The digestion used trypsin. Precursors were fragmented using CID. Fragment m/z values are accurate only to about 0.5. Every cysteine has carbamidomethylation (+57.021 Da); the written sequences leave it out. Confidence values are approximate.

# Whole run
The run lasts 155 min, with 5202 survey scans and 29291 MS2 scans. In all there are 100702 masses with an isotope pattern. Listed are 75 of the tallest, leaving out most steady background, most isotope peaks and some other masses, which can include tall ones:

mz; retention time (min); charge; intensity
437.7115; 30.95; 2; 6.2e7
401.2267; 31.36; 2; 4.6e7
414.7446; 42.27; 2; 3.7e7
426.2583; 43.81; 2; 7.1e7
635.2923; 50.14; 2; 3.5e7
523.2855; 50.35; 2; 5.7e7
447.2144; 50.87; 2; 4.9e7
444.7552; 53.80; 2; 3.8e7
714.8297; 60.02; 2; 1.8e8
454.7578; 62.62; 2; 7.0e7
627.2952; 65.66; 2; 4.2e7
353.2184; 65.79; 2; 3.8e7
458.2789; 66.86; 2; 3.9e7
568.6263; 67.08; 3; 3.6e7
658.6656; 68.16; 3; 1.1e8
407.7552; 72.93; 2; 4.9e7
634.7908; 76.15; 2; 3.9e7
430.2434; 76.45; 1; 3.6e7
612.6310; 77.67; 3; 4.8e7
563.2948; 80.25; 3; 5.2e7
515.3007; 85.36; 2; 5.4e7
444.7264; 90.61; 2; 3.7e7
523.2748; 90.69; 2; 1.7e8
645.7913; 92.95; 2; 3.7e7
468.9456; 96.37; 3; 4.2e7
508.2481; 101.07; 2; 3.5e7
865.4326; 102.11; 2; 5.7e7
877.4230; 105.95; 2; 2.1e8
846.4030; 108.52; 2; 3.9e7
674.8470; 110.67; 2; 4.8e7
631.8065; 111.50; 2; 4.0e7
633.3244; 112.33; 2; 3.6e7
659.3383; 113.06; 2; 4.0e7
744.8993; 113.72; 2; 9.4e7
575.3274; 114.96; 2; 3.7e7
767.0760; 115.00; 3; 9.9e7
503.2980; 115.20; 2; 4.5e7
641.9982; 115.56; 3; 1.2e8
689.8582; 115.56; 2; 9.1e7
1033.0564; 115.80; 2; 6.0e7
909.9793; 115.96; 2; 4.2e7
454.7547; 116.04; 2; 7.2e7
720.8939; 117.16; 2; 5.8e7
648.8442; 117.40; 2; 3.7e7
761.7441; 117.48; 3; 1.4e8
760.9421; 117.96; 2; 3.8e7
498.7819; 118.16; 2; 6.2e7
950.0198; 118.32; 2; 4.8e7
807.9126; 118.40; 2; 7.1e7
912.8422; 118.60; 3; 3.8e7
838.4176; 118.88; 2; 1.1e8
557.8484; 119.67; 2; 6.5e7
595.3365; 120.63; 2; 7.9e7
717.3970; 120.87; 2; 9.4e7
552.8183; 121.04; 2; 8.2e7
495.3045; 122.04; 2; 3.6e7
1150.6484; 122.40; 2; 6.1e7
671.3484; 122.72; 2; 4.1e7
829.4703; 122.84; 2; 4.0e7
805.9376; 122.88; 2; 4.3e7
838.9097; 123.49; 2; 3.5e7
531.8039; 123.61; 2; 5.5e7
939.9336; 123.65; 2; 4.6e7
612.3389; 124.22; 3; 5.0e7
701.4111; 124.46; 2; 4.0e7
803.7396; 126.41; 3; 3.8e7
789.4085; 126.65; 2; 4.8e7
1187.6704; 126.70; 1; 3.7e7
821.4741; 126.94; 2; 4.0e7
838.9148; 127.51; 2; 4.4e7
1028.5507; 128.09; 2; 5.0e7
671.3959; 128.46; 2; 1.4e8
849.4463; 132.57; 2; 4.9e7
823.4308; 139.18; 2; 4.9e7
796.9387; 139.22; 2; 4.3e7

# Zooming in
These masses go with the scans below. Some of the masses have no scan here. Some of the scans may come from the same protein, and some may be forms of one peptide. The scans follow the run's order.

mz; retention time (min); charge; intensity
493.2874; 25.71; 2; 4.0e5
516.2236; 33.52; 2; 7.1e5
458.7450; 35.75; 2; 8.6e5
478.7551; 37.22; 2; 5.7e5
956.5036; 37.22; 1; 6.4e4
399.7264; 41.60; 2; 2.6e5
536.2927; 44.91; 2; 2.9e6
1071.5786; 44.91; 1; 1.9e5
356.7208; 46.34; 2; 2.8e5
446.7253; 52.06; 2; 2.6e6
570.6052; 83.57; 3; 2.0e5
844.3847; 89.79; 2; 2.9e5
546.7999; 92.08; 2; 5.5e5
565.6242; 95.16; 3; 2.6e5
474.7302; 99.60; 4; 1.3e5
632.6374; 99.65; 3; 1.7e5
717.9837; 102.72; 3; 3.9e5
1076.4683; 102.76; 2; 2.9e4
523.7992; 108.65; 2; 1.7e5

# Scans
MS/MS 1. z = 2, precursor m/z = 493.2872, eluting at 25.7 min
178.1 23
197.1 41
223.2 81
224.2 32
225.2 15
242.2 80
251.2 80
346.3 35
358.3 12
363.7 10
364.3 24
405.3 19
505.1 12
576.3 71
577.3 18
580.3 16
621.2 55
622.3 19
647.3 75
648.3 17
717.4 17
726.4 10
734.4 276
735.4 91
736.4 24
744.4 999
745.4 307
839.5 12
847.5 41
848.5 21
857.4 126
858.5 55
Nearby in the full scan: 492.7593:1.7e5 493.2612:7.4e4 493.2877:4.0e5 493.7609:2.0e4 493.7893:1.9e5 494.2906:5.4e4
Interpreted peaks:
744.4 y7
745.4 y7 isotope
857.4 y8
242.2 b2
647.3 y6
576.3 y5
858.5 y8 isotope
577.3 y5 isotope
648.3 y6 isotope
726.4 y7-H2O
Peptide: KLPAAEQTK
Est. probability: 0.99
Alternatives: n/a

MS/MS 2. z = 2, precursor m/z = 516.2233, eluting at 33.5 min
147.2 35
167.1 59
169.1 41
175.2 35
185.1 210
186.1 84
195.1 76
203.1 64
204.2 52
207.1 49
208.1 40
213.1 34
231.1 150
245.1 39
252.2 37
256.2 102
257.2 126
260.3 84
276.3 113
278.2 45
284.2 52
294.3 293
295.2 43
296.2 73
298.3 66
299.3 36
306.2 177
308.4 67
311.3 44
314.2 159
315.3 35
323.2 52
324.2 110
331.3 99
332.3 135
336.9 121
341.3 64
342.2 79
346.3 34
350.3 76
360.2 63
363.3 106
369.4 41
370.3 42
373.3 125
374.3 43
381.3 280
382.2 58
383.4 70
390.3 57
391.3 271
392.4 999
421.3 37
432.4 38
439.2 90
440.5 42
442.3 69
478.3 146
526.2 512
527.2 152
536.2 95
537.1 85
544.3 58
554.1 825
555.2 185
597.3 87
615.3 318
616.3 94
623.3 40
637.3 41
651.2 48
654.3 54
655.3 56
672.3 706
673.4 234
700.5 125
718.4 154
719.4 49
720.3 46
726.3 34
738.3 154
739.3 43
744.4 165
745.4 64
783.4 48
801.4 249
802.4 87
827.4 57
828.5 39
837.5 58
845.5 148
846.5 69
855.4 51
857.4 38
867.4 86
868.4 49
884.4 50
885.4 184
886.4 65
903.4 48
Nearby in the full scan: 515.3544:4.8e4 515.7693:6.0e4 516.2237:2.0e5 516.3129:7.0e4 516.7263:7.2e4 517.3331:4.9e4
Interpreted peaks:
392.4 y7-H2O++
554.1 b5
672.3 y6
526.2 a5
615.3 y5
294.3 y2
381.3 y3
801.4 y7
673.4 y6 isotope
555.2 b5 isotope
885.4 b8
738.3 b7
231.1 b2
478.3 y4
332.3 a3
336.9 y6++
276.3 y2-H2O
536.2 b5-H2O
616.3 y5 isotope
802.4 y7 isotope
597.3 y5-H2O
867.4 b8-H2O
886.4 b8 isotope
203.1 a2
360.2 b3
382.2 y3 isotope
655.3 y6-NH3
654.3 y6-H2O
868.4 b8-H2O isotope
651.2 b6
783.4 y7-H2O
739.3 b7 isotope
623.3 a6
147.2 y1
213.1 b2-H2O
Peptide: DDEGHPSFK
Est. probability: 0.99
Alternatives: n/a

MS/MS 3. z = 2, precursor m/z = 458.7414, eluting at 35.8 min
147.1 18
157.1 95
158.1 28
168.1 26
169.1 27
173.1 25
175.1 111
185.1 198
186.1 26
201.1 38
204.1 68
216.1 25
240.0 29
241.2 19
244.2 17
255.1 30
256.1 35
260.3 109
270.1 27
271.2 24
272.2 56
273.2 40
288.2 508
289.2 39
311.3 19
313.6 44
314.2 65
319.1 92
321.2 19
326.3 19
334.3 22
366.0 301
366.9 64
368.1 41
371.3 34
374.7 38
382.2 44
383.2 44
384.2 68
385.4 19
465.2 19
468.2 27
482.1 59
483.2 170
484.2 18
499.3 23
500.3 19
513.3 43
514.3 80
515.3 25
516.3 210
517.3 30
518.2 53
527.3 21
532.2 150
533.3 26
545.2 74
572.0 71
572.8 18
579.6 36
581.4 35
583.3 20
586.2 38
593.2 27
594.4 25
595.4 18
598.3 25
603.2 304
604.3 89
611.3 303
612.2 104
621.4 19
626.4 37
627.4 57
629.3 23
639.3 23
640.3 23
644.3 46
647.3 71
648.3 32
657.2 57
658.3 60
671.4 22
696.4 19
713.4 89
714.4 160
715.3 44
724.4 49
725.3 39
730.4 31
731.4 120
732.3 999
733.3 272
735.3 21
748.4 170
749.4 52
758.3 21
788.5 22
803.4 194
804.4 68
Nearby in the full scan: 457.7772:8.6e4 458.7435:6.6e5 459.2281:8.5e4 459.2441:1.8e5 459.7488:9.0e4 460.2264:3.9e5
Interpreted peaks:
732.3 y7
603.2 y6
733.3 y7 isotope
185.1 b2
803.4 y8
714.4 y7-H2O
532.2 y5
157.1 a2
319.1 y3
604.3 y6 isotope
713.4 b7
514.3 y5-H2O
804.4 y8 isotope
204.1 y2
314.2 b3
586.2 y6-NH3
533.3 y5 isotope
598.3 b6
499.3 b5
147.1 y1
Peptide: LAEANVDGK
Est. probability: 0.99
Alternatives: n/a

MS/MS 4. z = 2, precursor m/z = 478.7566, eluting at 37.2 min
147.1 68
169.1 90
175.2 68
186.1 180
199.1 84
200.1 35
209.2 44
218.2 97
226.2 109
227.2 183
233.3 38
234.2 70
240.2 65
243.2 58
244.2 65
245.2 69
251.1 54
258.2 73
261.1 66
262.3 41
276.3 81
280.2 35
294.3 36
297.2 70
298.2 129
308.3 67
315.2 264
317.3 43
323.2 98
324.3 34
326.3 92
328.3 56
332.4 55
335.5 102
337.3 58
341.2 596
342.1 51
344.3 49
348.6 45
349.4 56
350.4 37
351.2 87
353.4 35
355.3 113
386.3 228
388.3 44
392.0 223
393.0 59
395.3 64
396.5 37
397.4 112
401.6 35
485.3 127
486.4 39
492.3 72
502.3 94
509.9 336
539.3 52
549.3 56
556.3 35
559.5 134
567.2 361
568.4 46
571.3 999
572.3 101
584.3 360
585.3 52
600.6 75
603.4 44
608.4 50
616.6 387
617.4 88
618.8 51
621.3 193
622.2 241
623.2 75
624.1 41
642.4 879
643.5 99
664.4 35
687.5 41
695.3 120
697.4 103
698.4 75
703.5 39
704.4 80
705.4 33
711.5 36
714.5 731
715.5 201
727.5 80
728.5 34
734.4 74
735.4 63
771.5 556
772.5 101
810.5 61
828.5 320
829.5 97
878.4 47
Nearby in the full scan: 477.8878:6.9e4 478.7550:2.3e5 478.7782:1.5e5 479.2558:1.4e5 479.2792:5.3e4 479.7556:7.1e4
Interpreted peaks:
571.3 y5
642.4 y6
771.5 y7
584.3 b6
315.2 b3
386.3 b4 or y7++
186.1 b2
298.2 b3-NH3
485.3 b5
355.3 y3-H2O
772.5 y7 isotope
572.3 y5 isotope
643.5 y6 isotope
169.1 b2-NH3
276.3 y2
297.2 b3-H2O
147.1 y1
810.5 b8
585.3 b6 isotope
486.4 b5 isotope
664.4 b7-NH3
Peptide: ANEAVVPEK
Est. probability: 0.99
Alternatives: n/a

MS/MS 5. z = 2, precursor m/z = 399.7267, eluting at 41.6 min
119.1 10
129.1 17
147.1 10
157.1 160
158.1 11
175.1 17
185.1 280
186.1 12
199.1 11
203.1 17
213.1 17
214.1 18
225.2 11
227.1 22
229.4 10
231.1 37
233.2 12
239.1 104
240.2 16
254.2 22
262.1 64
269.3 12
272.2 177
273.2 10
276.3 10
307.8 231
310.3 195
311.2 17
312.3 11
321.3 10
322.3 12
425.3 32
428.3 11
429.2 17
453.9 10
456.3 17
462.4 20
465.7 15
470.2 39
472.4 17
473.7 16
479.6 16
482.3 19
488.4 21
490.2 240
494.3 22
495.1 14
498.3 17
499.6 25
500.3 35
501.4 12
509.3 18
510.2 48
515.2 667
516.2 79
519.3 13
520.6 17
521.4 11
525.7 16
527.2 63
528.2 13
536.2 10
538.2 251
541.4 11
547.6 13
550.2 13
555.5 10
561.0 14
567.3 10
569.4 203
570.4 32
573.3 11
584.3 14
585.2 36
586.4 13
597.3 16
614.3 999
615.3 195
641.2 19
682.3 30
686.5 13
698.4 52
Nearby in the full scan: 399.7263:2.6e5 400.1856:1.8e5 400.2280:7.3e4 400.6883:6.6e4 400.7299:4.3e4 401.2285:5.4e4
Interpreted peaks:
614.3 y5
515.2 y4
185.1 b2
307.8 y5++
615.3 y5 isotope
272.2 y2
157.1 a2 or y1-H2O
516.2 y4 isotope
527.2 b5
510.2 b5-NH3
254.2 y2-H2O
528.2 b5 isotope
Peptide: ALVNEPR
Est. probability: 0.50
Alternatives: anything else - 0.50

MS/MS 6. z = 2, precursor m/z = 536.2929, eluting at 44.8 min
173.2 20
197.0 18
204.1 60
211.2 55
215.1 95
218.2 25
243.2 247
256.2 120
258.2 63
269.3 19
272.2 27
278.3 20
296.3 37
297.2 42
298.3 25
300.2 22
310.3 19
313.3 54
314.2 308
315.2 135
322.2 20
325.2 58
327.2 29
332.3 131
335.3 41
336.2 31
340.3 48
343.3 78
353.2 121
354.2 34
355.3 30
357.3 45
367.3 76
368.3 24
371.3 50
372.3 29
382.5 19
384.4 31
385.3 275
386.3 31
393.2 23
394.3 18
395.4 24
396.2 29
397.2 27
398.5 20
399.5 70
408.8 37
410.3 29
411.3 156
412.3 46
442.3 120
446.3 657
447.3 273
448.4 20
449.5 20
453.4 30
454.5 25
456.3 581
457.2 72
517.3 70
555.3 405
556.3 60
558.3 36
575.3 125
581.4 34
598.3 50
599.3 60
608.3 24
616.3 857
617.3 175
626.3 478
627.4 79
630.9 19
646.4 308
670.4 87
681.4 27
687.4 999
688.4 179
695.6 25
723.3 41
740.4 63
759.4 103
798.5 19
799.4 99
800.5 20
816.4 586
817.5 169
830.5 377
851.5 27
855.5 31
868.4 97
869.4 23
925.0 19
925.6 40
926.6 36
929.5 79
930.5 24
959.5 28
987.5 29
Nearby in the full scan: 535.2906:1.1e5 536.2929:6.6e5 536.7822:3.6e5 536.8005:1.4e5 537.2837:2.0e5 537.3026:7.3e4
Interpreted peaks:
687.4 y7
616.3 y6
446.3 y4
816.4 y8
456.3 b5
626.3 b7
555.3 b6
314.2 y3-H2O
385.3 b4
447.3 y4 isotope
688.4 y7 isotope
617.3 y6 isotope
817.5 y8 isotope
332.3 y3
256.2 b3
799.4 y8-NH3
868.4 b9
670.4 y7-NH3
929.5 y9
627.4 b7 isotope
367.3 b4-H2O
457.2 b5 isotope
517.3 y5
740.4 b8
556.3 b6 isotope
204.1 y2
599.3 y6-NH3
357.3 a4
925.6 b10
386.3 b4 isotope
851.5 b9-NH3
368.3 b4-H2O isotope
608.3 b7-H2O
930.5 y9 isotope
869.4 b9 isotope
800.5 y8-NH3 isotope
Peptide: AAIEAVANQGK
Est. probability: 0.99
Alternatives: n/a

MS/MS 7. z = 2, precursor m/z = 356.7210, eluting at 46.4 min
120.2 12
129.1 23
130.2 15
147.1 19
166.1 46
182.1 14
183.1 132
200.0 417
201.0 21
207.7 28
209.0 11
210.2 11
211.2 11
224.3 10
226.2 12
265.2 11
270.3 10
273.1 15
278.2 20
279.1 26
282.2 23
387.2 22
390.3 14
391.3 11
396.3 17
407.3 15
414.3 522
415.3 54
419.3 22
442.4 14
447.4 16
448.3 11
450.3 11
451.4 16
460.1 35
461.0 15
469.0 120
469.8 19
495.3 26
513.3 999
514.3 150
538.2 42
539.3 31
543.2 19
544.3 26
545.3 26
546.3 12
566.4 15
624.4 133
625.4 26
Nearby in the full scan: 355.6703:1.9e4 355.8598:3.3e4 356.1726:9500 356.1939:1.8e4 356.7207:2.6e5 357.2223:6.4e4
Interpreted peaks:
513.3 y5
414.3 y4
200.0 b2
514.3 y5 isotope
624.4 y6-NH3
183.1 b2-NH3
415.3 y4 isotope
538.2 a6
207.7 y4++
495.3 y5-H2O
625.4 y6-NH3 isotope
282.2 b3-NH3
129.1 y1-H2O
Peptide: AQVPGLK
Est. probability: 0.90
Alternatives: n/a

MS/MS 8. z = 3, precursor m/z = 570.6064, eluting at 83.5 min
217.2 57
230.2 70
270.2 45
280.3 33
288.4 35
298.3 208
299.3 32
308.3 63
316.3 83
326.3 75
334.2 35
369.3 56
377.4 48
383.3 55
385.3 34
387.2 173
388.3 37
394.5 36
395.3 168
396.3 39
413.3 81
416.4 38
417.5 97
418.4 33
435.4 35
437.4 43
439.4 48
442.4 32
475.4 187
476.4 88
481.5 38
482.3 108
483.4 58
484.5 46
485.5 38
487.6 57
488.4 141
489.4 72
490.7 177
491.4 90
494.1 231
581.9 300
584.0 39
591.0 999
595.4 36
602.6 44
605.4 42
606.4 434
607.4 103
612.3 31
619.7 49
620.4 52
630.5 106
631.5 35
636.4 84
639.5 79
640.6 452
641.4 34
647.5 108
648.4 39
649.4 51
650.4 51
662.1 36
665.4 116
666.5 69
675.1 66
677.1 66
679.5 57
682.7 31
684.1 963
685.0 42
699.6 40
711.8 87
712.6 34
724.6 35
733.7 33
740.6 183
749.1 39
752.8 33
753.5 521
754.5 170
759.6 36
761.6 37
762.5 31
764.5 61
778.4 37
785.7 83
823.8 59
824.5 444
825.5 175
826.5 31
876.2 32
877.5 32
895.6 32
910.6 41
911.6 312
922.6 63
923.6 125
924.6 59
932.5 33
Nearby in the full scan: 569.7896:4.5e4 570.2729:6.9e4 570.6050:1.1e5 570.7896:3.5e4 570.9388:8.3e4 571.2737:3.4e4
Interpreted peaks: no ion series assigned
Peptide: no peptide assigned

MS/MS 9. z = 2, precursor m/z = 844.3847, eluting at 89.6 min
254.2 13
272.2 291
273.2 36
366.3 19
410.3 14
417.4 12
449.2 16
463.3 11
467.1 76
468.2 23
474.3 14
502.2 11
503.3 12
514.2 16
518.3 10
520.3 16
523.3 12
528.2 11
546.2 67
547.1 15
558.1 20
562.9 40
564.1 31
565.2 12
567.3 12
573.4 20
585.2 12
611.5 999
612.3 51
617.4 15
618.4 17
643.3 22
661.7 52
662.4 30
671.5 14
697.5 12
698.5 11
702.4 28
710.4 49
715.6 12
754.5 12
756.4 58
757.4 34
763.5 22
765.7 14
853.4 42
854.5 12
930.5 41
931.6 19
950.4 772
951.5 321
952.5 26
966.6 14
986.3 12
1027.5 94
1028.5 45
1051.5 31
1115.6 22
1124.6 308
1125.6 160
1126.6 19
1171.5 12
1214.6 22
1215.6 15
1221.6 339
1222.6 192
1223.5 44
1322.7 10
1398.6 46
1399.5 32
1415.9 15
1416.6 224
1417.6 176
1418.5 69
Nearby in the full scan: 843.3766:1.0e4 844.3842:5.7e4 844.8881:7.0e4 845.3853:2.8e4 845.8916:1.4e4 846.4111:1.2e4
Interpreted peaks:
611.5 y11++
1221.6 y11
1124.6 y10
272.2 y2
1416.6 b13
1222.6 y11 isotope
1417.6 b13 isotope
1125.6 y10 isotope
1027.5 y9
467.1 b4
546.2 b5-H2O
710.4 y13-H2O++
1398.6 b13-H2O
1028.5 y9 isotope
930.5 y8
562.9 y10++
1399.5 b13-H2O isotope
702.4 y6
468.2 b4 isotope
643.3 b6-H2O
1115.6 b10
1214.6 b11
931.6 y8 isotope
1215.6 b11 isotope
547.1 b5-H2O isotope
Peptide: SYDTPPPPMEVSDPR
Est. probability: 0.99
Alternatives: n/a

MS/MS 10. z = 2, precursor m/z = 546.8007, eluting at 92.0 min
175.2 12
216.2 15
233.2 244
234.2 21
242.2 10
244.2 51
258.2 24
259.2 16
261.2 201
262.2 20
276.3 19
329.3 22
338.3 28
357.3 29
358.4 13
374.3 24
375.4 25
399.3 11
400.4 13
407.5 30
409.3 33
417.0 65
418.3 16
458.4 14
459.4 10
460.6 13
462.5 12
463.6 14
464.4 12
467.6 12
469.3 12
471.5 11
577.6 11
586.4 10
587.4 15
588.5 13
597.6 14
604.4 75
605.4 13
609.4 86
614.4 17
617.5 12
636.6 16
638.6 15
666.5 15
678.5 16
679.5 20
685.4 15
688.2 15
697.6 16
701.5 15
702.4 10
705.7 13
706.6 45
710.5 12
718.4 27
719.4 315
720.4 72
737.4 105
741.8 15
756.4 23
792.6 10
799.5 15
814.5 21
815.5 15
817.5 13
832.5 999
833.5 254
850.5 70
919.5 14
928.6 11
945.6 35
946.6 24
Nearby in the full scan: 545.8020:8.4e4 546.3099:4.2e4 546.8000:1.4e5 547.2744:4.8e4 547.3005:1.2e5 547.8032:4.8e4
Interpreted peaks:
832.5 y7
719.4 y6
833.5 y7 isotope
233.2 a2
261.2 b2
604.4 y5
720.4 y6 isotope
417.0 y7++
244.2 b2-NH3
945.6 y8
718.4 b6
375.4 y3
258.2 y2-H2O
374.3 b3
814.5 y7-H2O
605.4 y5 isotope
Peptide: FLLDQTVEK
Est. probability: 0.99
Alternatives: n/a

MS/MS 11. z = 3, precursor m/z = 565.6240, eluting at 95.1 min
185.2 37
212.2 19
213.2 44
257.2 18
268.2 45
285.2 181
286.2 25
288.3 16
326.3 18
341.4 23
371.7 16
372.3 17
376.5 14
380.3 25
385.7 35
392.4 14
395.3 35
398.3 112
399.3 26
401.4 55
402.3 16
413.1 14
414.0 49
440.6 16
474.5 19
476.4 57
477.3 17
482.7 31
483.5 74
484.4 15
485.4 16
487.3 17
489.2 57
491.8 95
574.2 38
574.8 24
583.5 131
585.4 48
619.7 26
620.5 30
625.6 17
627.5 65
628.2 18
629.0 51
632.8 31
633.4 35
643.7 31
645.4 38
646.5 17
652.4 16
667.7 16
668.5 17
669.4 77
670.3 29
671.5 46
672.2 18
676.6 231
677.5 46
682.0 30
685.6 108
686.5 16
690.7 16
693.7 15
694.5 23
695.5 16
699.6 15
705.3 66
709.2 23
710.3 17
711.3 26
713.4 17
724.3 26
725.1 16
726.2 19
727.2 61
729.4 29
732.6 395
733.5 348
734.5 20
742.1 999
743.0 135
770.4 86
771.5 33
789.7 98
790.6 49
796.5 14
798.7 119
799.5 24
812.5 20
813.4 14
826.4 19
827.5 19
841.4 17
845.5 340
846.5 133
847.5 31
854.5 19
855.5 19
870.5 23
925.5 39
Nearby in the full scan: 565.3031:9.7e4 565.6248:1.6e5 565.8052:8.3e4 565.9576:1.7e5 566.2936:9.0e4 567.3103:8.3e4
Interpreted peaks:
742.1 y12++
676.6 y11-H2O++ or y11-NH3++
798.7 y13++
685.6 y11++
789.7 y13-H2O++ or y13-NH3++
770.4 y6
669.4 y5
629.0 y10++
213.2 b2
925.5 b8
185.2 a2
771.5 y6 isotope
670.3 y5 isotope
Peptide: VLLLHDYATNYNMK
Est. probability: 0.99
Alternatives: n/a

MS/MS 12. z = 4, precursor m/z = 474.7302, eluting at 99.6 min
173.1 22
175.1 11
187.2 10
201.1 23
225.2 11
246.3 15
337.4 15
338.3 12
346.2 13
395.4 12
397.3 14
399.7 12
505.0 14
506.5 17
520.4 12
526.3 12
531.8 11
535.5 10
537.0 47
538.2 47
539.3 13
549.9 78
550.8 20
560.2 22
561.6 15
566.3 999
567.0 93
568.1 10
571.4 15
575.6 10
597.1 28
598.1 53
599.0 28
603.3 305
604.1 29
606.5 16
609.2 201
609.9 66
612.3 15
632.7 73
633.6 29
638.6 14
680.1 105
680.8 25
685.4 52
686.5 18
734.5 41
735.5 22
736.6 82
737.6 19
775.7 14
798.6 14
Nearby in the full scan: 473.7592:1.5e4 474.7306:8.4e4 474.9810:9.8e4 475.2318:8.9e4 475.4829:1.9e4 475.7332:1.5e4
Interpreted peaks:
566.3 y13+++
603.3 y14-H2O+++ or y14-NH3+++
609.2 y14+++
680.1 y10++ or b11++
736.6 y11++ or b12++
549.9 b9++
685.4 y5
537.0 y12+++
201.1 b2
173.1 a2
686.5 y5 isotope
Peptide: AESHIYMEHLFIYDK
Est. probability: 0.99
Alternatives: n/a

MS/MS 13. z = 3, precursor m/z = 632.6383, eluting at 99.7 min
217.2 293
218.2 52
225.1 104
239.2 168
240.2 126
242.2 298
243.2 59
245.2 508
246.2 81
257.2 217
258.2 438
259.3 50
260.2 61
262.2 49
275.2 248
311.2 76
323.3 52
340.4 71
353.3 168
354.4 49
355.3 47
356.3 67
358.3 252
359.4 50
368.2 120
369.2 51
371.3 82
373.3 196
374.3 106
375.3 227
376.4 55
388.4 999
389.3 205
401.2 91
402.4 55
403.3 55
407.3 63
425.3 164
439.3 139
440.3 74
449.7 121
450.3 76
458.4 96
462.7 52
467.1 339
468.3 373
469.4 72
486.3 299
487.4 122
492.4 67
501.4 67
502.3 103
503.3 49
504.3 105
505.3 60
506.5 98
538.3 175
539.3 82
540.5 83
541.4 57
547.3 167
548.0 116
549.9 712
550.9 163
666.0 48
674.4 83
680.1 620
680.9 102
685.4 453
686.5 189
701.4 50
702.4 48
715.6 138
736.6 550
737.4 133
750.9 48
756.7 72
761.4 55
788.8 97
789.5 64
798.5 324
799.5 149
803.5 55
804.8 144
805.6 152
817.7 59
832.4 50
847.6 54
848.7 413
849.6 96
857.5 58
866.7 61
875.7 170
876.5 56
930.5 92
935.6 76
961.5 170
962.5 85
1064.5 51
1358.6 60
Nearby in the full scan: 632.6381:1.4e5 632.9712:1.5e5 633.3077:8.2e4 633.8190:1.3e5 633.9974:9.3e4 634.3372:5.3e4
Interpreted peaks:
549.9 b9++
680.1 y10++ or b11++
736.6 y11++ or b12++
245.2 y2-NH3
685.4 y5
848.7 y13++
468.3 y7++
798.5 y6
686.5 y5 isotope
538.3 b5 or y4
875.7 b14++
961.5 b8
425.3 y3 or b4
799.5 y6 isotope
962.5 b8 isotope
935.6 y7
260.2 a3
1064.5 y8
832.4 b7
701.4 b6
262.2 y2
Peptide: AESHIYMEHLFIYDK
Est. probability: 0.99
Alternatives: n/a

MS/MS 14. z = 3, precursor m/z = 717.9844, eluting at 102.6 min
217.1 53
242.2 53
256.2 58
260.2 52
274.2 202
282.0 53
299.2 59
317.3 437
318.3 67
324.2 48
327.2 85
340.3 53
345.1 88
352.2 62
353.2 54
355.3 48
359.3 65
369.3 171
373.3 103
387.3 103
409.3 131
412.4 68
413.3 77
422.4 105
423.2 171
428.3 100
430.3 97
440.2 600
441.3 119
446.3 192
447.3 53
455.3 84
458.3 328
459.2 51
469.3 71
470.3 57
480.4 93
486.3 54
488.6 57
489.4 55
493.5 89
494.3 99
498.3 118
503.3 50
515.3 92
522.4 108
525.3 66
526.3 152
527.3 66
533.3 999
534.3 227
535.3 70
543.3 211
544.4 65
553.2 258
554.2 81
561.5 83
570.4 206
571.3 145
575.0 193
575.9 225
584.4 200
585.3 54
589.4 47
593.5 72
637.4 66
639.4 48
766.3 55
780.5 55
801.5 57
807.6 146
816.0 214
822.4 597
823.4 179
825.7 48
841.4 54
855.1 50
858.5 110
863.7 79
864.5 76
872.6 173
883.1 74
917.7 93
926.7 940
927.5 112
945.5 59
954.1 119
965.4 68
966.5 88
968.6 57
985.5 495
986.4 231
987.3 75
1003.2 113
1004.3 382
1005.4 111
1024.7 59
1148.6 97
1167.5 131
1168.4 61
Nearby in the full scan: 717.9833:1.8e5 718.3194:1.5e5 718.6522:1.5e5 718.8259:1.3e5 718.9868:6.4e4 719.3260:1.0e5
Interpreted peaks:
926.7 y16++
822.4 y7
985.5 y8
1004.3 b9
986.4 y8 isotope
816.0 b14++
584.4 b10++
575.0 y9++
823.4 y7 isotope
872.6 b15++
1167.5 b10
409.3 y3
954.1 b16++
1005.4 b9 isotope
522.4 y4
1148.6 y9
883.1 y15++
593.5 y5
1168.4 b10 isotope
766.3 b7-H2O
841.4 b8
Peptide: NWSDHSGGYYYDNALYVK
Est. probability: 0.99
Alternatives: n/a

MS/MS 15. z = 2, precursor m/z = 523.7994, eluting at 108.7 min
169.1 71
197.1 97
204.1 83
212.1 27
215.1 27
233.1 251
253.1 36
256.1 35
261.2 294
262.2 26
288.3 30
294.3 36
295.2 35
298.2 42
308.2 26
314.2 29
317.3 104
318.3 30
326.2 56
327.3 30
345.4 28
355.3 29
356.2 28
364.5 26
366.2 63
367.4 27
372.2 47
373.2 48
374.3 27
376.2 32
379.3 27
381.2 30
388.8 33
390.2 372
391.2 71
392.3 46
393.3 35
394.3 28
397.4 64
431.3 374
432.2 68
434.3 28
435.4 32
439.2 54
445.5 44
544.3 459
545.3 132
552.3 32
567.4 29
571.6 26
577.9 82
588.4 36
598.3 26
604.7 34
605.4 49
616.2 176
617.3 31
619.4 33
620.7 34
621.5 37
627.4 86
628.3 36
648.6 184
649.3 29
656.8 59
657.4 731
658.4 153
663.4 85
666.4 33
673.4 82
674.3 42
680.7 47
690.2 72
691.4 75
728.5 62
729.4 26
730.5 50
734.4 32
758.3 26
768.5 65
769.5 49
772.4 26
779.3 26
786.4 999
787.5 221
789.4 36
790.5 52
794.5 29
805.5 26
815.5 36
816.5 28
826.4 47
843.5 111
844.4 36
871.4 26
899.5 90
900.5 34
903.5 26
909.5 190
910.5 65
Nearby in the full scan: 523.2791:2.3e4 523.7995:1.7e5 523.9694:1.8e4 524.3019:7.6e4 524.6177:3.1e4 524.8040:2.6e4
Interpreted peaks:
786.4 y7
657.4 y6
544.3 y5
431.3 y4
390.2 b3
261.2 b2
233.1 a2
787.5 y7 isotope
616.2 b5
658.4 y6 isotope
545.3 y5 isotope
843.5 b7
317.3 y3
899.5 y8
204.1 y2
391.2 b3 isotope
432.2 y4 isotope
768.5 y7-H2O
730.5 b6
372.2 b3-H2O
826.4 b7-NH3
844.4 b7 isotope
617.3 b5 isotope
598.3 b5-H2O
Peptide: M(ox)LELLNIGK
Est. probability: 0.99
Alternatives: n/a

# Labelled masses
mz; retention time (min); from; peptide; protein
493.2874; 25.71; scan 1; KLPAAEQTK; PLD phosphodiesterase domain-containing protein (Q6MHE6)
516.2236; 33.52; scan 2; DDEGHPSFK; PLD phosphodiesterase domain-containing protein (Q6MHE6)
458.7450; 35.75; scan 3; LAEANVDGK; PLD phosphodiesterase domain-containing protein (Q6MHE6)
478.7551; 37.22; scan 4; ANEAVVPEK; PLD phosphodiesterase domain-containing protein (Q6MHE6)
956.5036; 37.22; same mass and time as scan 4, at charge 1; ANEAVVPEK; PLD phosphodiesterase domain-containing protein (Q6MHE6)
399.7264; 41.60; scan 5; ALVNEPR (uncertain); Spermidine/putrescine transport ATP-binding protein potA (Q6MN44), if the peptide is right
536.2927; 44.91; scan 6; AAIEAVANQGK; gpmA
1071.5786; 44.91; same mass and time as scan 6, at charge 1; AAIEAVANQGK; gpmA
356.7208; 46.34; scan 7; AQVPGLK; PLD phosphodiesterase domain-containing protein (Q6MHE6)
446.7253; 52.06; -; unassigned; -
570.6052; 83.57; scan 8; unassigned; -
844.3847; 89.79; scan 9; SYDTPPPPMEVSDPR; gpmA
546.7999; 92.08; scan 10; FLLDQTVEK; PLD phosphodiesterase domain-containing protein (Q6MHE6)
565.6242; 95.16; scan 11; VLLLHDYATNYNMK; PLD phosphodiesterase domain-containing protein (Q6MHE6)
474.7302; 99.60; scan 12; AESHIYMEHLFIYDK; PLD phosphodiesterase domain-containing protein (Q6MHE6)
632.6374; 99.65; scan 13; AESHIYMEHLFIYDK; PLD phosphodiesterase domain-containing protein (Q6MHE6)
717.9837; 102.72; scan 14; NWSDHSGGYYYDNALYVK; PLD phosphodiesterase domain-containing protein (Q6MHE6)
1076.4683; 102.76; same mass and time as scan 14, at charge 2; NWSDHSGGYYYDNALYVK; PLD phosphodiesterase domain-containing protein (Q6MHE6)
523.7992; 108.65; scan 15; M(ox)LELLNIGK; Spermidine/putrescine transport ATP-binding protein potA (Q6MN44)

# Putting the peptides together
- Scans 1, 2, 3, 4, 7, 10, 11, 12, 13 and 14: 9 peptides of PLD phosphodiesterase domain-containing protein (Bd3603, Q6MHE6). These scans cover residues 61-69, 76-84, 223-231, 267-275, 284-297, 387-404, 473-481, 496-510 and 521-527 of its 684 residues.
- Scans 6 and 9: 2 peptides of 2,3-bisphosphoglycerate-dependent phosphoglycerate mutase (gpmA, Q6MJP3). These scans cover residues 116-130 and 236-246 of its 248 residues.